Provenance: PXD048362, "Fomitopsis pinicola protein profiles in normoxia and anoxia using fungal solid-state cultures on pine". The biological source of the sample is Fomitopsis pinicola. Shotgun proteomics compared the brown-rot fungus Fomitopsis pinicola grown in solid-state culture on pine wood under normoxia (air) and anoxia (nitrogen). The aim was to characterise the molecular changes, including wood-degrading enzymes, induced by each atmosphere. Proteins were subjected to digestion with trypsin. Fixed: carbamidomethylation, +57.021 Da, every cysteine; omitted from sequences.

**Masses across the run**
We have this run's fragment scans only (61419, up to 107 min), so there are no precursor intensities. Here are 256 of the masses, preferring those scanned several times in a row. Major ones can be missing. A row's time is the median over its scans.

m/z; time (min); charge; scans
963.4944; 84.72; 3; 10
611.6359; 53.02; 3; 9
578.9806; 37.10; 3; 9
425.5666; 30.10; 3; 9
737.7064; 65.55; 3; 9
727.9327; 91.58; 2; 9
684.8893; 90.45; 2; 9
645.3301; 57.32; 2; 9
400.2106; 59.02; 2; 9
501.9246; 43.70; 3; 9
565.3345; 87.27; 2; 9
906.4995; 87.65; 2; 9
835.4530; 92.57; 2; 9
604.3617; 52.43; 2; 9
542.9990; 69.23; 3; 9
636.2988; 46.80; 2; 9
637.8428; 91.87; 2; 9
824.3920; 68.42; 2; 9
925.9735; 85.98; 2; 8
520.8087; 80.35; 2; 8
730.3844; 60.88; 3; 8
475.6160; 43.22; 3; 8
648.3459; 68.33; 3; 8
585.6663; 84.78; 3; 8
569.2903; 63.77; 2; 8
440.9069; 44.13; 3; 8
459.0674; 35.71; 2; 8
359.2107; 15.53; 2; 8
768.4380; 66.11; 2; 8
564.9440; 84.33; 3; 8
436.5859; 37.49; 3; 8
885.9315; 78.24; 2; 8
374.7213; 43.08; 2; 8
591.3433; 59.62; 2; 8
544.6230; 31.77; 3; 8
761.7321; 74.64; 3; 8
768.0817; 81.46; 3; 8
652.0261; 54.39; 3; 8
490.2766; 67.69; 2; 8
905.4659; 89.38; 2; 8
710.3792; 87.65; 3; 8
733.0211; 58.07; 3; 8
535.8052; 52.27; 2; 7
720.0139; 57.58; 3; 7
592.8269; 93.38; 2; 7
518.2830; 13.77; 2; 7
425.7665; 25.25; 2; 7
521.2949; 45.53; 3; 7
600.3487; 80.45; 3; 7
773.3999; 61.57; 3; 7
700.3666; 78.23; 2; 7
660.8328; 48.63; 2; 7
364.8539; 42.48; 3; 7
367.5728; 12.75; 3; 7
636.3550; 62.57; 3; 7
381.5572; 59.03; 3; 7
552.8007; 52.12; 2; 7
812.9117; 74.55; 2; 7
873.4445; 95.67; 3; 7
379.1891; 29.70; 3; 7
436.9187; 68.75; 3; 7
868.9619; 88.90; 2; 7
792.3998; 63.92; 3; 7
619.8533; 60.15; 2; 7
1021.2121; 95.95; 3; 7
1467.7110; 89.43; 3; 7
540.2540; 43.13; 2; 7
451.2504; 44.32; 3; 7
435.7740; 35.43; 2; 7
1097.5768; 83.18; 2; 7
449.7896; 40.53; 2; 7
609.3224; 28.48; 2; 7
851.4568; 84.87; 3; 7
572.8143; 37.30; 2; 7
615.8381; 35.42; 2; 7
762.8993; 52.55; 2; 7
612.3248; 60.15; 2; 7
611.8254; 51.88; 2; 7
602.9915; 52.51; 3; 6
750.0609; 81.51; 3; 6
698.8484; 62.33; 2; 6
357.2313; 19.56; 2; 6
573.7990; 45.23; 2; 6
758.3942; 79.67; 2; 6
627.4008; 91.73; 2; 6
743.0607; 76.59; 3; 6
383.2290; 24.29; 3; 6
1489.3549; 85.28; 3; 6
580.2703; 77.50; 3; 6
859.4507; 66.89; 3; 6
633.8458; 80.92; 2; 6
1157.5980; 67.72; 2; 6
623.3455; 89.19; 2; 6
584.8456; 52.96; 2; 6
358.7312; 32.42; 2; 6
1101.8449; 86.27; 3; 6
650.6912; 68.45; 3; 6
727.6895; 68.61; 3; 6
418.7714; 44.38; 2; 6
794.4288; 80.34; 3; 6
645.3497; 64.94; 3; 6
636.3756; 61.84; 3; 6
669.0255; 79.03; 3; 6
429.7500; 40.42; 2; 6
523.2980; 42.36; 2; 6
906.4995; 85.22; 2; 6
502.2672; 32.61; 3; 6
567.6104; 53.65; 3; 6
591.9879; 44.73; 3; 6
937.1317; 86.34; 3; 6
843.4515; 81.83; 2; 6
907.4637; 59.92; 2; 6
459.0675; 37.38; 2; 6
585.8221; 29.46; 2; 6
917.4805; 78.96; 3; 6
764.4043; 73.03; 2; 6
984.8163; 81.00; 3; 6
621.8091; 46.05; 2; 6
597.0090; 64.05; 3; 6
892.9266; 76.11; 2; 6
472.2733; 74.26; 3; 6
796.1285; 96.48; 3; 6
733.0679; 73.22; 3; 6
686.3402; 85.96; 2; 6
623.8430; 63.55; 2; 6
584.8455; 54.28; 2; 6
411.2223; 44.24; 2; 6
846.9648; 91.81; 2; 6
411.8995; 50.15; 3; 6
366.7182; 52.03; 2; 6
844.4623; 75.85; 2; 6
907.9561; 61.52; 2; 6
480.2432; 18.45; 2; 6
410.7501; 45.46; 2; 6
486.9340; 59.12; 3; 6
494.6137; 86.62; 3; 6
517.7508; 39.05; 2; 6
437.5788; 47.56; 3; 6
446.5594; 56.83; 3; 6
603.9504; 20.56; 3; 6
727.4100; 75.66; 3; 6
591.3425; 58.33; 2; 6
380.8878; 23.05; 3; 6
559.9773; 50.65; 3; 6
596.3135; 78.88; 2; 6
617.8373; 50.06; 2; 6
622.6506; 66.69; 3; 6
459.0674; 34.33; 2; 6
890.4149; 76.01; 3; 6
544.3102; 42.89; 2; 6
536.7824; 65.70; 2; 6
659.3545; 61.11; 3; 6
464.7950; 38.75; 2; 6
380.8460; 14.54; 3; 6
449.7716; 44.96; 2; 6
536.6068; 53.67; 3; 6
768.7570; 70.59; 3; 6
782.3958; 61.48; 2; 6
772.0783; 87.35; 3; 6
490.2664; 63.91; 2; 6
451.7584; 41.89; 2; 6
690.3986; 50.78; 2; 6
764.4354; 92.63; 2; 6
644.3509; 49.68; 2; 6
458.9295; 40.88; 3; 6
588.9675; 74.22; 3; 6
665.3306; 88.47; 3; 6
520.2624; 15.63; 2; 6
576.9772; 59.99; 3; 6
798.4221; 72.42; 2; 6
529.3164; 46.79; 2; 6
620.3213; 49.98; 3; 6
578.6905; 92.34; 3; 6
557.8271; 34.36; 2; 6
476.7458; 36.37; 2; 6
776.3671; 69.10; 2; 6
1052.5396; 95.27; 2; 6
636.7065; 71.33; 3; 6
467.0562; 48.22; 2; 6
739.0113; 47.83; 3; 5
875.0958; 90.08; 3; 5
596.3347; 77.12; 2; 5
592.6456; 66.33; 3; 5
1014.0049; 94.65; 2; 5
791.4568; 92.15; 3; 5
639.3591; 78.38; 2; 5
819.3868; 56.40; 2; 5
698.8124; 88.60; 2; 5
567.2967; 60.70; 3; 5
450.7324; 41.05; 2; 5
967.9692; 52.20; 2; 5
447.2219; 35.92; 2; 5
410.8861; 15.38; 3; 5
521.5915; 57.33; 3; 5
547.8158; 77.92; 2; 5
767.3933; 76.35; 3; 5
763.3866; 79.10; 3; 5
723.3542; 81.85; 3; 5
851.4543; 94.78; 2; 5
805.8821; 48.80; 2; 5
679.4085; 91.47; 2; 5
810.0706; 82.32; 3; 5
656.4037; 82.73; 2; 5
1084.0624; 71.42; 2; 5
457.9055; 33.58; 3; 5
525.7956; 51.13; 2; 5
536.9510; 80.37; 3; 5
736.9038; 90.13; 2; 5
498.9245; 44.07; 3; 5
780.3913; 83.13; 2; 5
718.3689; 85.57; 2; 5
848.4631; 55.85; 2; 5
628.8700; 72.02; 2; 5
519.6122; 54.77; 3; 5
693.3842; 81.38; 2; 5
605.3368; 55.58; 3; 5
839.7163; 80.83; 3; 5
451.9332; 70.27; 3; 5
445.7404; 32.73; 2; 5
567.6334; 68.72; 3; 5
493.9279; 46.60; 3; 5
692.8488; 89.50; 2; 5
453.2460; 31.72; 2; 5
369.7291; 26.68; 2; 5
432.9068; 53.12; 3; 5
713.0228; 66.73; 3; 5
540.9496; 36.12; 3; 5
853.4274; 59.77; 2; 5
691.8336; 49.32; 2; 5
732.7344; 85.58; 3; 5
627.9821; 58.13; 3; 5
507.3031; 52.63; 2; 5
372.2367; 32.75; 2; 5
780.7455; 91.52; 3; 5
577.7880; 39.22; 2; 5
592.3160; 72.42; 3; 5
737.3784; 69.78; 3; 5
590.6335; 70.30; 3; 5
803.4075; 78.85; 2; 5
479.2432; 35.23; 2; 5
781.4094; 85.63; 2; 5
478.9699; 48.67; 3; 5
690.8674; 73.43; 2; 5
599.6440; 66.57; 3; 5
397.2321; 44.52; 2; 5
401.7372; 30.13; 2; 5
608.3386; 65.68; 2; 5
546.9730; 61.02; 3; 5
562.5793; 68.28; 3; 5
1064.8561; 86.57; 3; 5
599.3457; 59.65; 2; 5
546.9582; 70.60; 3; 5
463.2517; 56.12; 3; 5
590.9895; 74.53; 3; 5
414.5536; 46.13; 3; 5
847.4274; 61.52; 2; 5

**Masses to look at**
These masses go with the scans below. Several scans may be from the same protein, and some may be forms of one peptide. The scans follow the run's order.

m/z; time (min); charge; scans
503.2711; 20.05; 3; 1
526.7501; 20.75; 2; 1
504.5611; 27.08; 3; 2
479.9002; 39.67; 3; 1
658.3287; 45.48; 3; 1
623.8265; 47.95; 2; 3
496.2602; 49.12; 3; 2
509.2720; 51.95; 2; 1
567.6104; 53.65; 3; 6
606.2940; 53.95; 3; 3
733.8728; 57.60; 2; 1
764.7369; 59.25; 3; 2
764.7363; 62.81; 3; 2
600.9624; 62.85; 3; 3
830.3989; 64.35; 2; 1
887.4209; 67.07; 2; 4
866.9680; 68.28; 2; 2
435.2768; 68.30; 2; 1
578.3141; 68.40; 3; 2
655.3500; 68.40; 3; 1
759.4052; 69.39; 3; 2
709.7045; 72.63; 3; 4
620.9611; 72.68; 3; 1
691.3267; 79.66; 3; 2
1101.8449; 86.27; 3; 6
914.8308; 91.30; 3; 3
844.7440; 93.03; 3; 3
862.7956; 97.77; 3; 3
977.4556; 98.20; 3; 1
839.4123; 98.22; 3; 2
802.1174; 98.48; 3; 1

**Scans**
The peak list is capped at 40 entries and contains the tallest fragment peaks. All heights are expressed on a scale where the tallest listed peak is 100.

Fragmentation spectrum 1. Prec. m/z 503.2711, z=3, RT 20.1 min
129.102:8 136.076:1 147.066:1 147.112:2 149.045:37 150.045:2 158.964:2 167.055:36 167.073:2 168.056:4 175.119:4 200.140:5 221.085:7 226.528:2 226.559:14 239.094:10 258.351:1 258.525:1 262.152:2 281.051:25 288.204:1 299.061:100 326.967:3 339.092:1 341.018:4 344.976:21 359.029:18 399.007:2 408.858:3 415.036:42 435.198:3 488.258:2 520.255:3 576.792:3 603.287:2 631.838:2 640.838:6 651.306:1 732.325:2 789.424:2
Likeliest peptide: NIKLGIHEDAQNR
Estimated probability: 0.90
Source protein: Histidine kinase/HSP90-like ATPase domain-containing protein (FOMPIDRAFT_1109676, S8EQ62, Fomitopsis schrenkii)
Fragment matches: 175.119 y1 | 200.140 a2 | 435.198 y7²⁺ | 488.258 y4 | 520.255 y9²⁺ | 576.792 y10²⁺ | 603.287 y5 | 631.838 y11-H2O²⁺ | 640.838 y11²⁺ | 732.325 y6

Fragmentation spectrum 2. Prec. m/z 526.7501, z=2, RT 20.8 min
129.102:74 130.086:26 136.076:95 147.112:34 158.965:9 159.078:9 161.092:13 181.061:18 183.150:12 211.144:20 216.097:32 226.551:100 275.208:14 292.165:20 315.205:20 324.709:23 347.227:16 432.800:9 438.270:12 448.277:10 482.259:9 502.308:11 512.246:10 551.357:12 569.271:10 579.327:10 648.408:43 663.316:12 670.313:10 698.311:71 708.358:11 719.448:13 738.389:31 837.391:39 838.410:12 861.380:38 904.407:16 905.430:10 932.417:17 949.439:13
Likeliest peptide: SQEEMTSLK
Estimated probability: 0.99
Source protein: Histidine kinase/HSP90-like ATPase domain-containing protein (FOMPIDRAFT_1109676, S8EQ62, Fomitopsis schrenkii)
Fragment matches: 129.102 y1-H2O | 130.086 y1-NH3 | 147.112 y1 | 216.097 b2 | 347.227 y3 | 448.277 y4 | 708.358 y6 | 837.391 y7
Likely also present: ERPEGEYAPLYKK [z=3] - 275.208 y2 | 438.270 y3 | 512.246 b4 | 551.357 y4 | 648.408 y5 | 698.311 b6 | 719.448 y6

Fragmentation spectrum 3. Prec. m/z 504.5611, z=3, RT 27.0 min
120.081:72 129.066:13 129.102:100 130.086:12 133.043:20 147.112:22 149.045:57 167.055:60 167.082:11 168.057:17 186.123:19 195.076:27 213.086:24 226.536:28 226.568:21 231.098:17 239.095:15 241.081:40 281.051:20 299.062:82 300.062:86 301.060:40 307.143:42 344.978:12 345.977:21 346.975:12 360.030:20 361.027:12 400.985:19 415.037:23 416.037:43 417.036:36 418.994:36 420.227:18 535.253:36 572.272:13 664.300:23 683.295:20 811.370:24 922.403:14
Likeliest peptide: EEEGKQFEDLCK
Estimated probability: 0.99
Source protein: Histidine kinase/HSP90-like ATPase domain-containing protein (FOMPIDRAFT_1109676, S8EQ62, Fomitopsis schrenkii)
Fragment matches: 120.081 immonium F | 129.102 y1-H2O | 130.086 y1-NH3 | 133.043 immonium C(cam) | 147.112 y1 | 231.098 a2 | 241.081 b2-H2O | 307.143 y2 | 420.227 y3 | 535.253 y4 | 664.300 y5 | 683.295 b11²⁺ | 811.370 y6 | 922.403 y7-NH3

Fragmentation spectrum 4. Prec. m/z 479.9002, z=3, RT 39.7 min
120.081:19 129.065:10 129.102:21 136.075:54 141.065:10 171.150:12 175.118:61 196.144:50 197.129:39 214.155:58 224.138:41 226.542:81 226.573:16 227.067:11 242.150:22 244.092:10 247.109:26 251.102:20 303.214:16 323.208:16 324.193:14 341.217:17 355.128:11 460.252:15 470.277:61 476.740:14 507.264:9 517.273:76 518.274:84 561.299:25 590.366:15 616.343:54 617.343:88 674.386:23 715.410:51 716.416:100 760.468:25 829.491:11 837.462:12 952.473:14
Likeliest peptide: EDQLDYLEEKR
Estimated probability: 0.99
Source protein: Histidine kinase/HSP90-like ATPase domain-containing protein (FOMPIDRAFT_1109676, S8EQ62, Fomitopsis schrenkii)
Fragment matches: 136.075 immonium Y | 175.118 y1 | 227.067 b2-H2O | 303.214 y2 | 355.128 b3-H2O | 476.740 y7²⁺ | 561.299 y4 | 674.386 y5 | 952.473 y7
Likely also present: QLVVGGLDR [z=2] - 242.150 b2 | 341.217 b3 | 460.252 y4 | 517.273 y5 | 616.343 y6 | 715.410 y7

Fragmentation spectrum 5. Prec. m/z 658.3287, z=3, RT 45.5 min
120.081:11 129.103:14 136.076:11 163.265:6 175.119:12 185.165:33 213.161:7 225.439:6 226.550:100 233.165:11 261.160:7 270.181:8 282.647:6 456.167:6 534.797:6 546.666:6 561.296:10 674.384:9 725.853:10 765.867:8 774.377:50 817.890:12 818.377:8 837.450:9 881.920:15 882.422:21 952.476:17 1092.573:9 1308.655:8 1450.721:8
Relative to scan 4, the neutral mass is about 535.29 Da heavier. The peaks in common include that scan's y1, y4, y5 and y7.
Likeliest peptide: LFM(ox)KEDQLDYLEEKR
Estimated probability: 0.99
Source protein: Histidine kinase/HSP90-like ATPase domain-containing protein (FOMPIDRAFT_1109676, S8EQ62, Fomitopsis schrenkii)
Fragment matches: 120.081 immonium F | 136.076 immonium Y | 175.119 y1 | 233.165 a2 | 261.160 b2 | 561.296 y4 | 674.384 y5 | 774.377 y12-H2O²⁺ | 837.450 y6 | 952.476 y7 | 1308.655 y10

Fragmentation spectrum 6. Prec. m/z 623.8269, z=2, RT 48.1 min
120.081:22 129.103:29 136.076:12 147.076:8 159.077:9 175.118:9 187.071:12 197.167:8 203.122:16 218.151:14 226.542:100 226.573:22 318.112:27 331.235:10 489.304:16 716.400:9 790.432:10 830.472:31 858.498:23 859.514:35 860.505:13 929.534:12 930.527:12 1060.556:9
Likeliest peptide: ADMVNNLGTIAK
Estimated probability: 0.99
Source protein: Histidine kinase/HSP90-like ATPase domain-containing protein (FOMPIDRAFT_1109676, S8EQ62, Fomitopsis schrenkii)
Fragment matches: 129.103 y1-H2O | 159.077 a2 | 187.071 b2 | 218.151 y2 | 318.112 b3 | 331.235 y3 | 489.304 y5 | 830.472 y8 | 929.534 y9

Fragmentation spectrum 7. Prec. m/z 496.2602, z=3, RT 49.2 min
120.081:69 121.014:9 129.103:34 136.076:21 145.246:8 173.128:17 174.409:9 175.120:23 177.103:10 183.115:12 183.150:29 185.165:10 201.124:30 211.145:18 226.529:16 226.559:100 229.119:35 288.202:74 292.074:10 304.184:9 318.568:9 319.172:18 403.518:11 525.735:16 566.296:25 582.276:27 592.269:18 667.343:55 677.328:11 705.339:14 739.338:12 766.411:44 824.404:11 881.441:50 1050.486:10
Likeliest peptide: IPLLSSHFASDGSR
Estimated probability: 0.99
Source protein: Glucose-methanol-choline oxidoreductase N-terminal domain-containing protein (FOMPIDRAFT_129733, S8F520, Fomitopsis schrenkii)
Fragment matches: 120.081 immonium F | 175.120 y1 | 183.150 a2 | 211.145 b2 | 319.172 y3 | 525.735 y10²⁺ | 582.276 y11²⁺ | 592.269 y6 | 739.338 y7

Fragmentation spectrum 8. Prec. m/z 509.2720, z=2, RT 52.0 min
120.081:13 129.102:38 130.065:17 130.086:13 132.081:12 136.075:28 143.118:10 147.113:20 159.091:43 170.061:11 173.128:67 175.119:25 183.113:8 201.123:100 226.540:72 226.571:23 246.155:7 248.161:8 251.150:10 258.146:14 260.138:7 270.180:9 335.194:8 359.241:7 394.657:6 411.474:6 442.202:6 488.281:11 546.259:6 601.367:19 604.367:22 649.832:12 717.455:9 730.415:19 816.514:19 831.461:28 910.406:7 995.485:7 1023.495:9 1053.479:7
Likeliest peptide: WTELEIAR
Estimated probability: 0.99
Source protein: Uncharacterized protein (FOMPIDRAFT_1110699, S8EP50, Fomitopsis schrenkii)
Fragment matches: 159.091 immonium W | 175.119 y1 | 246.155 y2 | 260.138 a2 | 359.241 y3 | 488.281 y4 | 601.367 y5 | 730.415 y6 | 831.461 y7
Likely also present: TVVLGIVSTK [z=2] - 147.113 y1 | 201.123 b2 | 248.161 y2 | 335.194 y3 | 604.367 y6 | 717.455 y7 | 816.514 y8

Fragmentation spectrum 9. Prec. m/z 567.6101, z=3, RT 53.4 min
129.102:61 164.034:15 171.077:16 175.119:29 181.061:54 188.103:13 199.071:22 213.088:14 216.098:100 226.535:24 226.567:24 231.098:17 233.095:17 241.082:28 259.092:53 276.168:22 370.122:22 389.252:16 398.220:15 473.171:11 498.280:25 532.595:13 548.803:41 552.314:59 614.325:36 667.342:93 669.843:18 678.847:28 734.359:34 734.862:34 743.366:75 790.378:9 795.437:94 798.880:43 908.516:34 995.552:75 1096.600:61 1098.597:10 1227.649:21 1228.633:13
Compared with scan 2, this peptide measures about 648.32 Da heavier. Recurring here: scan 2's b2. Moved by the same mass: scan 2's y1 to 795.437 (y6 here), y3 to 995.552 (y8 here), y4 to 1096.600 (y9 here).
Likeliest peptide: SQEEMTSLKDYITR
Estimated probability: 0.99
Source protein: Histidine kinase/HSP90-like ATPase domain-containing protein (FOMPIDRAFT_1109676, S8EQ62, Fomitopsis schrenkii)
Fragment matches: 175.119 y1 | 188.103 a2 | 199.071 b2-NH3 | 216.098 b2 | 231.098 EE-CO internal | 233.095 MT internal | 241.082 EE-H2O internal | 259.092 EE internal | 276.168 y2 | 389.252 y3 | 398.220 y6²⁺ | 498.280 y8²⁺ | 548.803 y9²⁺ | 552.314 y4 | 614.325 y10²⁺ | 667.342 y5 | 669.843 y11-H2O²⁺ | 678.847 y11²⁺ | 734.359 y12-H2O²⁺ | 734.862 y12-H2O²⁺+i | 743.366 y12²⁺ | 795.437 y6 | 798.880 y13-NH3²⁺ | 908.516 y7 | 995.552 y8 | 1096.600 y9 | 1227.649 y10

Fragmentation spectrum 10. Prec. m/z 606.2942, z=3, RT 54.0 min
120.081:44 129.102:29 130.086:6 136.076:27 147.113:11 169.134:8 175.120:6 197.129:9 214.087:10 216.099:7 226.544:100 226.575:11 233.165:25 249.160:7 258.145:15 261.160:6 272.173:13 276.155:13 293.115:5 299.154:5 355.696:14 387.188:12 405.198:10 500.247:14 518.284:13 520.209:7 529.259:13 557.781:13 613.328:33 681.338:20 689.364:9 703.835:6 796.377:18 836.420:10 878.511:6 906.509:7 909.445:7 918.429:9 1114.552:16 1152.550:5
Against scan 5, this peptide measures about 156.10 Da lighter. Recurring here: scan 5's b2. Shifted by that mass: that scan's y4 to 405.198 (y3 here), y5 to 518.284 (y4 here), y6 to 681.338 (y5 here), y7 to 796.377 (y6 here), y10 to 1152.550 (y9 here).
Likeliest peptide: LFM(ox)KEDQLDYLEEK
Estimated probability: 0.99
Source protein: Histidine kinase/HSP90-like ATPase domain-containing protein (FOMPIDRAFT_1109676, S8EQ62, Fomitopsis schrenkii)
Fragment matches: 120.081 immonium F | 129.102 y1-H2O | 130.086 y1-NH3 | 136.076 immonium Y | 147.113 y1 | 233.165 a2 | 258.145 y2-H2O | 261.160 b2 | 276.155 y2 | 387.188 y3-H2O | 405.198 y3 | 518.284 y4 | 520.209 M(ox)KED internal | 681.338 y5 | 796.377 y6 | 909.445 y7 | 1152.550 y9

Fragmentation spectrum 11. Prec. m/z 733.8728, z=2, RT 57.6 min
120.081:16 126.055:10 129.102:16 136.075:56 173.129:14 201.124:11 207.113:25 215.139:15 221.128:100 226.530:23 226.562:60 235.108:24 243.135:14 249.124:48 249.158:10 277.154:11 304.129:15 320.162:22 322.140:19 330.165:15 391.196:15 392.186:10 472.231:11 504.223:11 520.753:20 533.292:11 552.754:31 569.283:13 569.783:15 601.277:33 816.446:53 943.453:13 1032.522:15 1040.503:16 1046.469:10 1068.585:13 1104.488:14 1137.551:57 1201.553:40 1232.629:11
Likeliest peptide: YASLTDPSVLDTGK
Estimated probability: 0.90
Source protein: Histidine kinase/HSP90-like ATPase domain-containing protein (FOMPIDRAFT_1109676, S8EQ62, Fomitopsis schrenkii)
Fragment matches: 129.102 y1-H2O | 136.075 immonium Y | 207.113 a2 | 235.108 b2 | 304.129 b3-H2O | 322.140 b3 | 330.165 LTD internal | 533.292 y5 | 816.446 y8 | 1032.522 y10 | 1232.629 y12

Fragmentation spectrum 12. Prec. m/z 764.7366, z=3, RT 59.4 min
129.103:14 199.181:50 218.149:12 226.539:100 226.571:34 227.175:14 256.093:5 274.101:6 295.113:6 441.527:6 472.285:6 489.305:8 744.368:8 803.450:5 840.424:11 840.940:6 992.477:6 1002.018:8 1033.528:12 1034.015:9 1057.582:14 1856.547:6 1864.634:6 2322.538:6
Likeliest peptide: LIDTGIGMTKADM(ox)VNNLGTIAK
Estimated probability: 0.30
Other contenders: LIDTGIGM(ox)TKADMVNNLGTIAK [0.15]; IIDTGIGM(ox)TKADMVNNLGTIAK [0.15]; other [0.40]
Source protein: Histidine kinase/HSP90-like ATPase domain-containing protein (FOMPIDRAFT_1109676, S8EQ62, Fomitopsis schrenkii), if the peptide is right
Fragment matches, assuming the first: 129.103 y1-H2O | 199.181 a2 | 218.149 y2 | 227.175 b2 | 256.093 DTG-H2O internal | 274.101 DTG internal | 472.285 y5-NH3 | 489.305 y5 | 840.424 y16²⁺ | 1033.528 y20²⁺

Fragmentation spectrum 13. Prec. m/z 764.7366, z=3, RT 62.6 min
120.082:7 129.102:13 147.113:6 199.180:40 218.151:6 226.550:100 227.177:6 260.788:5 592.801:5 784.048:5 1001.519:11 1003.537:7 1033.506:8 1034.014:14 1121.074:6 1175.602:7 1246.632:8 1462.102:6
Likeliest peptide: LIDTGIGM(ox)TKADMVNNLGTIAK
Estimated probability: 0.30
Other contenders: IIDTGIGM(ox)TKADMVNNLGTIAK [0.30]; other [0.40]
Source protein: Histidine kinase/HSP90-like ATPase domain-containing protein (FOMPIDRAFT_1109676, S8EQ62, Fomitopsis schrenkii), if the peptide is right
Fragment matches, assuming the first: 129.102 y1-H2O | 147.113 y1 | 199.180 a2 | 218.151 y2 | 227.177 b2 | 1001.519 y20-CH4SO²⁺ | 1033.506 y20²⁺ | 1034.014 y20²⁺+i | 1175.602 y11 | 1246.632 y12

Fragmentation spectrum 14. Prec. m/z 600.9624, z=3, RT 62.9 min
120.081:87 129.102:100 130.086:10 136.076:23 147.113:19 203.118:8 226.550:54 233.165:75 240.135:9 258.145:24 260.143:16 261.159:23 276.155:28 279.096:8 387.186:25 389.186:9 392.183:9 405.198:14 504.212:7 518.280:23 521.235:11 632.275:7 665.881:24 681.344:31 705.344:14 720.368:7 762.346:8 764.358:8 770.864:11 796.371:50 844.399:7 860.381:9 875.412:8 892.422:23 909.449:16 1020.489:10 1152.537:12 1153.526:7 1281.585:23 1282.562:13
Against scan 10, this peptide measures about 16.00 Da lighter. Shared peaks include scan 10's y1, y2, y3, y4, y5, y6, y7 and y9.
Likeliest peptide: LFMKEDQLDYLEEK
Estimated probability: 0.99
Source protein: Histidine kinase/HSP90-like ATPase domain-containing protein (FOMPIDRAFT_1109676, S8EQ62, Fomitopsis schrenkii)
Fragment matches: 120.081 immonium F | 129.102 y1-H2O | 130.086 y1-NH3 | 136.076 immonium Y | 147.113 y1 | 233.165 a2 | 258.145 y2-H2O | 260.143 MK internal | 261.159 b2 | 276.155 y2 | 279.096 DY internal | 387.186 y3-H2O | 389.186 MKE internal | 392.183 LDY internal | 405.198 y3 | 504.212 MKED internal | 518.280 y4 | 681.344 y5 | 705.344 y11²⁺ | 762.346 y12-NH3²⁺ | 764.358 b6 | 770.864 y12²⁺ | 796.371 y6 | 844.399 y13²⁺ | 892.422 b7 | 909.449 y7 | 1020.489 y8-NH3 | 1152.537 y9 | 1281.585 y10

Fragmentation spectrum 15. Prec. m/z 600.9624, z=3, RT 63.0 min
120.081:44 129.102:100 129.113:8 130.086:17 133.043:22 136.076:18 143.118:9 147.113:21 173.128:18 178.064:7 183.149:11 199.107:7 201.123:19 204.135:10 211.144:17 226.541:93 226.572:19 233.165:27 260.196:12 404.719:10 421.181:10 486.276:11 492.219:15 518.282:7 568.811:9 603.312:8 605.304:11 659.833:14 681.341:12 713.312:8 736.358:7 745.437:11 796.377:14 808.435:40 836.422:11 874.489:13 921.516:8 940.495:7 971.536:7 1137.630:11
The same precursor as scan 14 and at about the same time. Shared peaks include scan 14's y1, y4, y5 and y6.
Likeliest peptide: LFMKEDQLDYLEEK
Estimated probability: 0.90
Source protein: Histidine kinase/HSP90-like ATPase domain-containing protein (FOMPIDRAFT_1109676, S8EQ62, Fomitopsis schrenkii)
Fragment matches: 120.081 immonium F | 129.102 y1-H2O | 130.086 y1-NH3 | 136.076 immonium Y | 147.113 y1 | 233.165 a2 | 518.282 y4 | 681.341 y5 | 796.377 y6

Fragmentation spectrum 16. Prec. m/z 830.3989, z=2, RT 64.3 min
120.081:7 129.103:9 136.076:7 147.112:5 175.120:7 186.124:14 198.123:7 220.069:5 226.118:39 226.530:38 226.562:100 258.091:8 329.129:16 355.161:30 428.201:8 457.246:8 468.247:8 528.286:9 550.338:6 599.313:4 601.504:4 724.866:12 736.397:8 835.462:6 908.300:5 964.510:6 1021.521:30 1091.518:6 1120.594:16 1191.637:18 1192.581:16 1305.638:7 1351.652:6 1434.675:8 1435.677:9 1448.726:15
Likeliest peptide: PQEITAEEYAAFYK
Estimated probability: 0.99
Source protein: Histidine kinase/HSP90-like ATPase domain-containing protein (FOMPIDRAFT_1109676, S8EQ62, Fomitopsis schrenkii)
Fragment matches: 120.081 immonium F | 129.103 y1-H2O | 136.076 immonium Y | 147.112 y1 | 198.123 a2 | 226.118 b2 | 355.161 b3 | 457.246 y3 | 468.247 b4 | 528.286 y4 | 599.313 y5 | 1091.518 y9 | 1305.638 y11 | 1434.675 y12 | 1435.677 y12+i

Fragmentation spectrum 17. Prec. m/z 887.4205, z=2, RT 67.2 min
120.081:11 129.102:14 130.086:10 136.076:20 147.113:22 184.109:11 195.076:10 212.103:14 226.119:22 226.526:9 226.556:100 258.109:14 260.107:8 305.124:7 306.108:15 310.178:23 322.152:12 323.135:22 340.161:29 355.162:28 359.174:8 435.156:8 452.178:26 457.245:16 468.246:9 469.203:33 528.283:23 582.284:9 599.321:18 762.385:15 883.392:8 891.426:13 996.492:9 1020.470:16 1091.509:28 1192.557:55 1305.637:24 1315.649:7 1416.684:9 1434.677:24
Against scan 16, the neutral mass is about 114.04 Da heavier. The peaks in common include scan 16's y1, y3, y4, y5, y9, y11 and y12. Moved by the same mass: that scan's b2 to 340.161 (b3 here), b3 to 469.203 (b4 here), b4 to 582.284 (b5 here).
Likeliest peptide: NPQEITAEEYAAFYK
Estimated probability: 0.99
Source protein: Histidine kinase/HSP90-like ATPase domain-containing protein (FOMPIDRAFT_1109676, S8EQ62, Fomitopsis schrenkii)
Fragment matches: 120.081 immonium F | 129.102 y1-H2O | 130.086 y1-NH3 | 136.076 immonium Y | 147.113 y1 | 184.109 a2 | 195.076 b2-NH3 | 212.103 b2 | 226.119 PQ internal | 258.109 QE internal | 310.178 y2 | 322.152 b3-H2O | 323.135 b3-NH3 | 340.161 b3 | 355.162 PQE internal | 452.178 b4-NH3 | 457.245 y3 | 468.246 PQEI internal | 469.203 b4 | 528.283 y4 | 582.284 b5 | 599.321 y5 | 762.385 y6 | 891.426 y7 | 1020.470 y8 | 1091.509 y9 | 1192.557 y10 | 1305.637 y11 | 1416.684 y12-H2O | 1434.677 y12

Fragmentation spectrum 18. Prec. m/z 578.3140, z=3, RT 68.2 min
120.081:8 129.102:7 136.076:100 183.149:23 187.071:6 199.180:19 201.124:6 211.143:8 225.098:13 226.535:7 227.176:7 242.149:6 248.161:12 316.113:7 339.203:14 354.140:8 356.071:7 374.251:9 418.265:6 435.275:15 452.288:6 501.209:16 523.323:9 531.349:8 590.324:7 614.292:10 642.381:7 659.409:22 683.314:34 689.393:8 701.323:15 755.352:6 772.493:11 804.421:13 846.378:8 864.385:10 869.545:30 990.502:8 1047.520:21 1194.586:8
Likeliest peptide: HSEFISYPIQLAVTK
Estimated probability: 0.99
Source protein: Histidine kinase/HSP90-like ATPase domain-containing protein (FOMPIDRAFT_1109676, S8EQ62, Fomitopsis schrenkii)
Fragment matches: 120.081 immonium F | 129.102 y1-H2O | 136.076 immonium Y | 183.149 PI-CO internal | 201.124 y4-NH3²⁺ | 211.143 PI internal | 225.098 b2 | 242.149 IQ internal | 248.161 y2 | 339.203 PIQ internal | 354.140 b3 | 418.265 y4 | 435.275 y8²⁺ | 452.288 PIQL internal | 501.209 b4 | 523.323 PIQLA internal | 531.349 y5 | 614.292 b5 | 642.381 y6-NH3 | 659.409 y6 | 683.314 b6-H2O | 701.323 b6 | 772.493 y7 | 846.378 b7-H2O | 864.385 b7 | 869.545 y8
Likely also present: ILADEFGWDVTDARK [z=3] - 227.176 b2 | 374.251 y3 | 590.324 y5 | 689.393 y6 | 804.421 y7 | 990.502 y8 | 1047.520 y9 | 1194.586 y10

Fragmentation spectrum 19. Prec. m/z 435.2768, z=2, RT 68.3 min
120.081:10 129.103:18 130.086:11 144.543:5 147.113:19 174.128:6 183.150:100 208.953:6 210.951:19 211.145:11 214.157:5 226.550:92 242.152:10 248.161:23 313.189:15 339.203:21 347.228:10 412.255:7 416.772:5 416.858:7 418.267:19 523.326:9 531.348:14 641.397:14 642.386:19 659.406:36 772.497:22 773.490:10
Compared with scan 18, this peptide measures about 863.38 Da lighter. Shared peaks include scan 18's y2, y4, y5, y6 and y7.
Likeliest peptide: PIQLAVTK
Estimated probability: 0.99
Source protein: Histidine kinase/HSP90-like ATPase domain-containing protein (FOMPIDRAFT_1109676, S8EQ62, Fomitopsis schrenkii)
Fragment matches: 129.103 y1-H2O | 130.086 y1-NH3 | 147.113 y1 | 183.150 a2 | 211.145 b2 | 214.157 IQ-CO internal | 242.152 IQ internal | 248.161 y2 | 313.189 QLA internal | 339.203 b3 | 347.228 y3 | 412.255 QLAV internal | 418.267 y4 | 523.326 b5 | 531.348 y5 | 641.397 y6-H2O | 642.386 y6-NH3 | 659.406 y6 | 772.497 y7

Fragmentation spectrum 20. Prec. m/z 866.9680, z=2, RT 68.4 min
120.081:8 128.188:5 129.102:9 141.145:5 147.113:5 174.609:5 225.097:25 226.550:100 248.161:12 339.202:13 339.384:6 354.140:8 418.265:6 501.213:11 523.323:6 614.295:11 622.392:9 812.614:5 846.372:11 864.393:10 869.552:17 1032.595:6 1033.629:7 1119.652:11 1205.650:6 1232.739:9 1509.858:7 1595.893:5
The same neutral mass as scan 18, at another charge and at about the same time. Shared peaks include scan 18's b2, b3, b4, b5, b7, y2, y4 and y8.
Likeliest peptide: HSEFISYPIQLAVTK
Estimated probability: 0.99
Source protein: Histidine kinase/HSP90-like ATPase domain-containing protein (FOMPIDRAFT_1109676, S8EQ62, Fomitopsis schrenkii)
Fragment matches: 120.081 immonium F | 129.102 y1-H2O | 147.113 y1 | 225.097 b2 | 248.161 y2 | 339.202 PIQ internal | 354.140 b3 | 418.265 y4 | 501.213 b4 | 523.323 PIQLA internal | 614.295 b5 | 622.392 PIQLAV internal | 846.372 b7-H2O | 864.393 b7 | 869.552 y8 | 1032.595 y9 | 1119.652 y10 | 1232.739 y11 | 1595.893 y14

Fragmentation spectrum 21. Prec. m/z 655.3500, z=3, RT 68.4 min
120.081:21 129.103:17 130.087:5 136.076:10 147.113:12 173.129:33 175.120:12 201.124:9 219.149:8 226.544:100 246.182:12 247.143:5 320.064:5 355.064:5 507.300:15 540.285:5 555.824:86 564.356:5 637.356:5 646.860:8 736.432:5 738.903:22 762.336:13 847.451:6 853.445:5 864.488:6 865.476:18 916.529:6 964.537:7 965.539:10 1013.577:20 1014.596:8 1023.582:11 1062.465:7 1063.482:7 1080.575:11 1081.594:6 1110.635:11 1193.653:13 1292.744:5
Likeliest peptide: ASLTDPSVLDTGKDLYIR
Estimated probability: 0.90
Source protein: Histidine kinase/HSP90-like ATPase domain-containing protein (FOMPIDRAFT_1109676, S8EQ62, Fomitopsis schrenkii)
Fragment matches: 136.076 immonium Y | 175.120 y1 | 564.356 y4 | 646.860 y11²⁺ | 738.903 y13²⁺ | 847.451 y7-NH3 | 864.488 y7 | 965.539 y8 | 1080.575 y9 | 1193.653 y10 | 1292.744 y11

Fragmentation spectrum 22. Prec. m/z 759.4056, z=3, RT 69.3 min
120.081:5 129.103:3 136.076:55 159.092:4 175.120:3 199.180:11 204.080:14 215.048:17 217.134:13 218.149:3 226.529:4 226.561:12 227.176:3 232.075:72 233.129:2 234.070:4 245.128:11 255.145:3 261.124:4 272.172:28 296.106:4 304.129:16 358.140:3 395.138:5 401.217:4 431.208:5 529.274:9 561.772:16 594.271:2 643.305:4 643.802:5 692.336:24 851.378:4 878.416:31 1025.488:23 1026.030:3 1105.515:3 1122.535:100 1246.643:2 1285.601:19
Likeliest peptide: LIDTGIGMTKADMVNNLGTIAK
Estimated probability: 0.30
Other contenders: IIDTGIGMTKADMVNNLGTIAK [0.30]; other [0.40]
Source protein: Histidine kinase/HSP90-like ATPase domain-containing protein (FOMPIDRAFT_1109676, S8EQ62, Fomitopsis schrenkii), if the peptide is right
Fragment matches, assuming the first: 129.103 y1-H2O | 199.180 a2 | 218.149 y2 | 227.176 b2 | 1246.643 y12
Likely also present: ACYPFWYQEPR [z=2] - 175.120 y1 | 232.075 b2 | 272.172 y2 | 395.138 b3 | 401.217 y3 | 529.274 y4 | 692.336 y5 | 878.416 y6 | 1025.488 y7 | 1122.535 y8 | 1285.601 y9

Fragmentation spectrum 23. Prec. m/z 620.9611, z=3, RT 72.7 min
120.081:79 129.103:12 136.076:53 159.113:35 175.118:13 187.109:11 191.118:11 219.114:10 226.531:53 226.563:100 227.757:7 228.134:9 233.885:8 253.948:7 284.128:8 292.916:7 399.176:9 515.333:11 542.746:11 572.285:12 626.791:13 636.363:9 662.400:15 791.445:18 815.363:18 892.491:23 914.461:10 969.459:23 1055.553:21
Likeliest peptide: FSFLNPADPYHAYYR
Estimated probability: 0.90
Source protein: Uncharacterized protein (FOMPIDRAFT_1110699, S8EP50, Fomitopsis schrenkii)
Fragment matches: 120.081 immonium F | 136.076 immonium Y | 175.118 y1 | 542.746 y8²⁺ | 572.285 y4 | 626.791 y10²⁺ | 969.459 y7
Likely also present: SVYTEFGLIGR [z=2] - 187.109 b2 | 515.333 y5 | 662.400 y6 | 791.445 y7 | 892.491 y8 | 1055.553 y9

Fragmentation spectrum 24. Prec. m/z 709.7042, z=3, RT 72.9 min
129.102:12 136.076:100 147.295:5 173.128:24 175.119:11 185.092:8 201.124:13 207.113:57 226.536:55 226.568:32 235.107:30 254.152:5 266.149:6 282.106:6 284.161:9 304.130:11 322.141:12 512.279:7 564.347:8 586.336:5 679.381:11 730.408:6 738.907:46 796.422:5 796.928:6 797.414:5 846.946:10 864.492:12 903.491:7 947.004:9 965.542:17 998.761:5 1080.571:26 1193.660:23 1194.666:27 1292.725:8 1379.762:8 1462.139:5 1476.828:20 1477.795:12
Against scan 21, the neutral mass is about 163.06 Da heavier. The peaks in common include that scan's y1, y4, y7, y8, y9, y10, y11 and y13²⁺.
Likeliest peptide: YASLTDPSVLDTGKDLYIR
Estimated probability: 0.99
Source protein: Histidine kinase/HSP90-like ATPase domain-containing protein (FOMPIDRAFT_1109676, S8EQ62, Fomitopsis schrenkii)
Fragment matches: 136.076 immonium Y | 173.128 SL-CO internal | 175.119 y1 | 185.092 PS internal | 201.124 SL internal | 207.113 a2 | 235.107 b2 | 266.149 PSV-H2O internal | 284.161 PSV internal | 304.130 b3-H2O | 322.141 b3 | 564.347 y4 | 679.381 y5 | 738.907 y13²⁺ | 796.422 y14²⁺ | 796.928 y14²⁺+i | 846.946 y15²⁺ | 864.492 y7 | 903.491 y16²⁺ | 947.004 y17²⁺ | 965.542 y8 | 1080.571 y9 | 1193.660 y10 | 1194.666 y10+i | 1292.725 y11 | 1379.762 y12 | 1476.828 y13

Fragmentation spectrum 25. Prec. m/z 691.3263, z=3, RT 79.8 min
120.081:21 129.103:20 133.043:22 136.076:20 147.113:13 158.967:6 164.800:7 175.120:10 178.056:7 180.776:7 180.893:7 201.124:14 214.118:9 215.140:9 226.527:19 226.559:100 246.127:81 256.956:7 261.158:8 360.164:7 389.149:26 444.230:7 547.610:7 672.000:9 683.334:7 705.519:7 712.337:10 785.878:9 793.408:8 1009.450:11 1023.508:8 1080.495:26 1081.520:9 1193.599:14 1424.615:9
Likeliest peptide: CLDLFTEIAEDKDNFNK
Estimated probability: 0.99
Source protein: Histidine kinase/HSP90-like ATPase domain-containing protein (FOMPIDRAFT_1109676, S8EQ62, Fomitopsis schrenkii)
Fragment matches: 120.081 immonium F | 129.103 y1-H2O | 133.043 a1 | 147.113 y1 | 246.127 a2 | 261.158 y2 | 389.149 b3 | 712.337 y12²⁺ | 785.878 y13²⁺ | 1009.450 y8 | 1080.495 y9 | 1193.599 y10

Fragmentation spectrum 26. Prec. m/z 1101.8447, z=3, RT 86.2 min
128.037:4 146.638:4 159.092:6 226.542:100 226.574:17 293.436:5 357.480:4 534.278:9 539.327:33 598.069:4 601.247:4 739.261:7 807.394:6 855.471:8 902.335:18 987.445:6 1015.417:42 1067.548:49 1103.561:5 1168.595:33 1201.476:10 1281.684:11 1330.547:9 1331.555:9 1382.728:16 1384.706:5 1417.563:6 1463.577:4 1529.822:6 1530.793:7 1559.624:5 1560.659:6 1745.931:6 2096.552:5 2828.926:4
Likeliest peptide: HNDDEQYIWESAAGGTFTITPDTTNPPLGR
Estimated probability: 0.90
Source protein: Histidine kinase/HSP90-like ATPase domain-containing protein (FOMPIDRAFT_1109676, S8EQ62, Fomitopsis schrenkii)
Fragment matches: 159.092 immonium W | 534.278 y10²⁺ | 539.327 y5 | 601.247 b9²⁺ | 739.261 b6 | 855.471 y8 | 902.335 b7 | 1015.417 b8 | 1067.548 y10 | 1168.595 y11 | 1201.476 b9 | 1281.684 y12 | 1330.547 b10 | 1331.555 b10+i | 1382.728 y13 | 1417.563 b11 | 1529.822 y14 | 1559.624 b13

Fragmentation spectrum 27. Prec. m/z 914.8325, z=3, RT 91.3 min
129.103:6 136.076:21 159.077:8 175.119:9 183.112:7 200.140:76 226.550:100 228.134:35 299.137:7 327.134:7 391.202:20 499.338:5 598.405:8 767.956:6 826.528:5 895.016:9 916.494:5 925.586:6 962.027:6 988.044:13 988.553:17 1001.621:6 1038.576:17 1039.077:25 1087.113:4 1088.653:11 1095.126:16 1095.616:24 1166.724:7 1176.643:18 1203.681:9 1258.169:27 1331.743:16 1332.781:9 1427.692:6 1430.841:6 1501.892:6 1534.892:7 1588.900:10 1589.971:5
Likeliest peptide: NIYYLTGESLSAVKDSPFLEVLKR
Estimated probability: 0.99
Source protein: Histidine kinase/HSP90-like ATPase domain-containing protein (FOMPIDRAFT_1109676, S8EQ62, Fomitopsis schrenkii)
Fragment matches: 136.076 immonium Y | 175.119 y1 | 200.140 a2 | 228.134 b2 | 299.137 YY-CO internal | 327.134 YY internal | 391.202 b3 | 895.016 y16²⁺ | 988.044 y18²⁺ | 988.553 y18²⁺+i | 1001.621 y8 | 1038.576 y19²⁺ | 1039.077 y19²⁺+i | 1088.653 y9 | 1095.126 y20²⁺ | 1176.643 y21²⁺ | 1203.681 y10 | 1258.169 y22²⁺ | 1331.743 y11 | 1430.841 y12 | 1501.892 y13 | 1588.900 y14
Likely also present: SASAEFNILCDPEAAQIVLDVPVRK [z=3] - 159.077 b2 | 499.338 y4 | 598.405 y5 | 925.586 y8 | 1166.724 y10 | 1534.892 y14

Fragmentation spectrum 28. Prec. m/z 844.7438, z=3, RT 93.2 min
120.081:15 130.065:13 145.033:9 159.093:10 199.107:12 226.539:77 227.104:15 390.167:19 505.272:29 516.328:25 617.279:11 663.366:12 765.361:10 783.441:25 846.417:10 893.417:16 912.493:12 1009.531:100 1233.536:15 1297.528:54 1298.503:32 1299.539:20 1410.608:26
Likeliest peptide: RVFIM(ox)DDCEDLIPEYLNFVK
Estimated probability: 0.90
Source protein: Histidine kinase/HSP90-like ATPase domain-containing protein (FOMPIDRAFT_1109676, S8EQ62, Fomitopsis schrenkii)
Fragment matches: 120.081 immonium F | 199.107 PE-CO internal | 227.104 PE internal | 390.167 PEY internal | 505.272 y8²⁺ | 516.328 b4 | 663.366 b5 | 783.441 y6 | 893.417 b7 | 912.493 y7 | 1009.531 y8 | 1297.528 b10 | 1410.608 b11

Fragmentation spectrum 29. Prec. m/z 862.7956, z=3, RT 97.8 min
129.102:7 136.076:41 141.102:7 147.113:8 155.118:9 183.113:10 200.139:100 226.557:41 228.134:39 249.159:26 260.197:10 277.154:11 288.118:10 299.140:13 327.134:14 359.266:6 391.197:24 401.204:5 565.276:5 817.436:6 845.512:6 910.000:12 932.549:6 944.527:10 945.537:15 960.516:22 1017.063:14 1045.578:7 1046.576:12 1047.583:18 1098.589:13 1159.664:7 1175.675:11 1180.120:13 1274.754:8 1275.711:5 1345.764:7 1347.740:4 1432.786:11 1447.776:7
Compared with scan 27, this peptide measures about 156.11 Da lighter. Shared peaks include scan 27's b2 and b3. Shifted by that mass: scan 27's y8 to 845.512 (y7 here), y9 to 932.549 (y8 here), y10 to 1047.583 (y9 here), y12 to 1274.754 (y11 here), y13 to 1345.764 (y12 here).
Likeliest peptide: NIYYLTGESLSAVKDSPFLEVLK
Estimated probability: 0.99
Source protein: Histidine kinase/HSP90-like ATPase domain-containing protein (FOMPIDRAFT_1109676, S8EQ62, Fomitopsis schrenkii)
Fragment matches: 129.102 y1-H2O | 136.076 immonium Y | 147.113 y1 | 200.139 a2 | 228.134 b2 | 249.159 IY-CO internal | 260.197 y2 | 277.154 IY internal | 288.118 TGE internal | 299.140 YY-CO internal | 327.134 YY internal | 359.266 y3 | 391.197 b3 | 401.204 LTGE internal | 845.512 y7 | 910.000 y17²⁺ | 932.549 y8 | 960.516 y18²⁺ | 1017.063 y19²⁺ | 1047.583 y9 | 1098.589 y20²⁺ | 1175.675 y10 | 1180.120 y21²⁺ | 1274.754 y11 | 1345.764 y12 | 1432.786 y13

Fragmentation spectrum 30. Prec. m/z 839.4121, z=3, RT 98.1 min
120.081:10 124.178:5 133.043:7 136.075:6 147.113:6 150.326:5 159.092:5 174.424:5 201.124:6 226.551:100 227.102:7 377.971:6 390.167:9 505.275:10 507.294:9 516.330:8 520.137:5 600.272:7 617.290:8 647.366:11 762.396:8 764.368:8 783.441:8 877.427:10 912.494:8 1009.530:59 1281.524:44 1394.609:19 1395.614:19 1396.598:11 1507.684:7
Against scan 28, the neutral mass is about 16.00 Da lighter. Recurring here: scan 28's b4, y6, y7, y8 and y8²⁺. Moved by the same mass: scan 28's b5 to 647.366, b7 to 877.427, b10 to 1281.524, b11 to 1394.609.
Likeliest peptide: RVFIMDDCEDLIPEYLNFVK
Estimated probability: 0.99
Source protein: Histidine kinase/HSP90-like ATPase domain-containing protein (FOMPIDRAFT_1109676, S8EQ62, Fomitopsis schrenkii)
Fragment matches: 120.081 immonium F | 133.043 immonium C(cam) | 136.075 immonium Y | 147.113 y1 | 227.102 PE internal | 390.167 PEY internal | 505.275 y8²⁺ | 507.294 y4 | 516.330 b4 | 520.137 DDCE internal | 617.290 PEYLN internal | 647.366 b5 | 762.396 b6 | 783.441 y6 | 877.427 b7 | 912.494 y7 | 1009.530 y8 | 1281.524 b10 | 1394.609 b11 | 1395.614 b11+i | 1507.684 b12

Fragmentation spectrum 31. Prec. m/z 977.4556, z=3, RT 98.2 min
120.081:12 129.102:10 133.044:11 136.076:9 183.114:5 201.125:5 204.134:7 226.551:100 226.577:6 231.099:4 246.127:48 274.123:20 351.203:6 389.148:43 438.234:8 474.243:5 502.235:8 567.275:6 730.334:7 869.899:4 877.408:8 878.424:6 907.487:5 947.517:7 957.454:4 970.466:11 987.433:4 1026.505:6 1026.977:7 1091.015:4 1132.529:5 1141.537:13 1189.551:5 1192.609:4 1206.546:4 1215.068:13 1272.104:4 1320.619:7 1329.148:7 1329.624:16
Against scan 25, this peptide measures about 858.39 Da heavier. Recurring here: scan 25's b3. Shifted by that mass, divided by the ion's charge: scan 25's y12²⁺ to 1141.537 (y19²⁺ here), y13²⁺ to 1215.068 (y20²⁺ here).
Likeliest peptide: CLDLFTEIAEDKDNFNKFYESFGK
Estimated probability: 0.99
Source protein: Histidine kinase/HSP90-like ATPase domain-containing protein (FOMPIDRAFT_1109676, S8EQ62, Fomitopsis schrenkii)
Fragment matches: 120.081 immonium F | 129.102 y1-H2O | 133.044 a1 | 136.076 immonium Y | 204.134 y2 | 231.099 TE internal | 246.127 a2 | 274.123 b2 | 351.203 y3 | 389.148 b3 | 438.234 y4 | 502.235 b4 | 567.275 y5 | 730.334 y6 | 869.899 y14²⁺ | 877.408 y7 | 1026.505 y17²⁺ | 1091.015 y18²⁺ | 1132.529 y19-H2O²⁺ | 1141.537 y19²⁺ | 1206.546 y20-NH3²⁺ | 1215.068 y20²⁺ | 1320.619 y22-NH3²⁺ | 1329.148 y22²⁺

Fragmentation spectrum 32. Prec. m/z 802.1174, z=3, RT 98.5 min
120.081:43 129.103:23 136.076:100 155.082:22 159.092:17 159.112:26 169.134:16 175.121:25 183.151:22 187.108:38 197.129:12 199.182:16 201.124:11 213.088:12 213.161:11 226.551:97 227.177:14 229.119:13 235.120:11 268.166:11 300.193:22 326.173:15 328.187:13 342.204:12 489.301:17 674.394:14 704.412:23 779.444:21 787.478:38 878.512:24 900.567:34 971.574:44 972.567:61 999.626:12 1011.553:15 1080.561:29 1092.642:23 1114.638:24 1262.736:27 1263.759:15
Likeliest peptide: KGFEVLLLVDPIDEYAITQLK
Estimated probability: 0.90
Source protein: Histidine kinase/HSP90-like ATPase domain-containing protein (FOMPIDRAFT_1109676, S8EQ62, Fomitopsis schrenkii)
Fragment matches: 120.081 immonium F | 129.103 y1-H2O | 136.076 immonium Y | 326.173 DPI internal | 328.187 LVD internal | 342.204 EVL internal | 489.301 y4 | 674.394 b6 | 787.478 b7 | 900.567 b8 | 999.626 b9 | 1080.561 y9 | 1114.638 b10

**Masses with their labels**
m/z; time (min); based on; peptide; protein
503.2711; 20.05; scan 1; NIKLGIHEDAQNR; Histidine kinase/HSP90-like ATPase domain-containing protein (S8EQ62)
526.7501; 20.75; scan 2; SQEEMTSLK; Histidine kinase/HSP90-like ATPase domain-containing protein (S8EQ62)
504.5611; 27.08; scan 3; EEEGKQFEDLCK; Histidine kinase/HSP90-like ATPase domain-containing protein (S8EQ62)
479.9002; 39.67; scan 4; EDQLDYLEEKR; Histidine kinase/HSP90-like ATPase domain-containing protein (S8EQ62)
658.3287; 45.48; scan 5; LFM(ox)KEDQLDYLEEKR; Histidine kinase/HSP90-like ATPase domain-containing protein (S8EQ62)
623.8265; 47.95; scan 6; ADMVNNLGTIAK; Histidine kinase/HSP90-like ATPase domain-containing protein (S8EQ62)
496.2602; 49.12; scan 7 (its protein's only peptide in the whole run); IPLLSSHFASDGSR; Glucose-methanol-choline oxidoreductase N-terminal domain-containing protein (S8F520) (rests on one peptide)
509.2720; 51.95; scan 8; WTELEIAR; Uncharacterized protein (S8EP50)
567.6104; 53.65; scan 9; SQEEMTSLKDYITR; Histidine kinase/HSP90-like ATPase domain-containing protein (S8EQ62)
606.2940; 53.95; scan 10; LFM(ox)KEDQLDYLEEK; Histidine kinase/HSP90-like ATPase domain-containing protein (S8EQ62)
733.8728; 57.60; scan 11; YASLTDPSVLDTGK; Histidine kinase/HSP90-like ATPase domain-containing protein (S8EQ62)
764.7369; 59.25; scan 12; LIDTGIGMTKADM(ox)VNNLGTIAK (only a guess); Histidine kinase/HSP90-like ATPase domain-containing protein (S8EQ62), if the peptide is right
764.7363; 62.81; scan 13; LIDTGIGM(ox)TKADMVNNLGTIAK (only a guess); Histidine kinase/HSP90-like ATPase domain-containing protein (S8EQ62), if the peptide is right
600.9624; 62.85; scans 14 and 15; LFMKEDQLDYLEEK; Histidine kinase/HSP90-like ATPase domain-containing protein (S8EQ62)
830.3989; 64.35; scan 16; PQEITAEEYAAFYK; Histidine kinase/HSP90-like ATPase domain-containing protein (S8EQ62)
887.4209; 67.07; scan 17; NPQEITAEEYAAFYK; Histidine kinase/HSP90-like ATPase domain-containing protein (S8EQ62)
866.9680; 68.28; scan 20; HSEFISYPIQLAVTK; Histidine kinase/HSP90-like ATPase domain-containing protein (S8EQ62)
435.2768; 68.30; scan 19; PIQLAVTK; Histidine kinase/HSP90-like ATPase domain-containing protein (S8EQ62)
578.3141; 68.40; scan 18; HSEFISYPIQLAVTK; Histidine kinase/HSP90-like ATPase domain-containing protein (S8EQ62)
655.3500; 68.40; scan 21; ASLTDPSVLDTGKDLYIR; Histidine kinase/HSP90-like ATPase domain-containing protein (S8EQ62)
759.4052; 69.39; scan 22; LIDTGIGMTKADMVNNLGTIAK (only a guess); Histidine kinase/HSP90-like ATPase domain-containing protein (S8EQ62), if the peptide is right
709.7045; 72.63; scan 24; YASLTDPSVLDTGKDLYIR; Histidine kinase/HSP90-like ATPase domain-containing protein (S8EQ62)
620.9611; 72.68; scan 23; FSFLNPADPYHAYYR; Uncharacterized protein (S8EP50)
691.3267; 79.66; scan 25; CLDLFTEIAEDKDNFNK; Histidine kinase/HSP90-like ATPase domain-containing protein (S8EQ62)
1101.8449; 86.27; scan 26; HNDDEQYIWESAAGGTFTITPDTTNPPLGR; Histidine kinase/HSP90-like ATPase domain-containing protein (S8EQ62)
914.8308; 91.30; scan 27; NIYYLTGESLSAVKDSPFLEVLKR; Histidine kinase/HSP90-like ATPase domain-containing protein (S8EQ62)
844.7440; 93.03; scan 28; RVFIM(ox)DDCEDLIPEYLNFVK; Histidine kinase/HSP90-like ATPase domain-containing protein (S8EQ62)
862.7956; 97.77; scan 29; NIYYLTGESLSAVKDSPFLEVLK; Histidine kinase/HSP90-like ATPase domain-containing protein (S8EQ62)
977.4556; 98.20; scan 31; CLDLFTEIAEDKDNFNKFYESFGK; Histidine kinase/HSP90-like ATPase domain-containing protein (S8EQ62)
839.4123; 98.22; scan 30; RVFIMDDCEDLIPEYLNFVK; Histidine kinase/HSP90-like ATPase domain-containing protein (S8EQ62)
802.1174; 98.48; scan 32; KGFEVLLLVDPIDEYAITQLK; Histidine kinase/HSP90-like ATPase domain-containing protein (S8EQ62)

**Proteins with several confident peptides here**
- Scans 1, 2, 3, 4, 5, 6, 9, 10, 11, 14, 15, 16, 17, 18, 19, 20, 21, 24, 25, 26, 27, 28, 29, 30, 31 and 32: 22 peptides of Histidine kinase/HSP90-like ATPase domain-containing protein (FOMPIDRAFT_1109676, S8EQ62, Fomitopsis schrenkii). These scans cover residues 47-65, 87-98, 140-169, 175-189, 197-211, 273-287, 340-359, 393-429, 443-456, 463-507 and 535-546 of its 702 residues. Scans 12, 13 and 22 may belong here too.
- Scans 8 and 23: 2 peptides of Uncharacterized protein (FOMPIDRAFT_1110699, S8EP50, Fomitopsis schrenkii). These scans cover residues 68-82 and 213-220 of its 772 residues.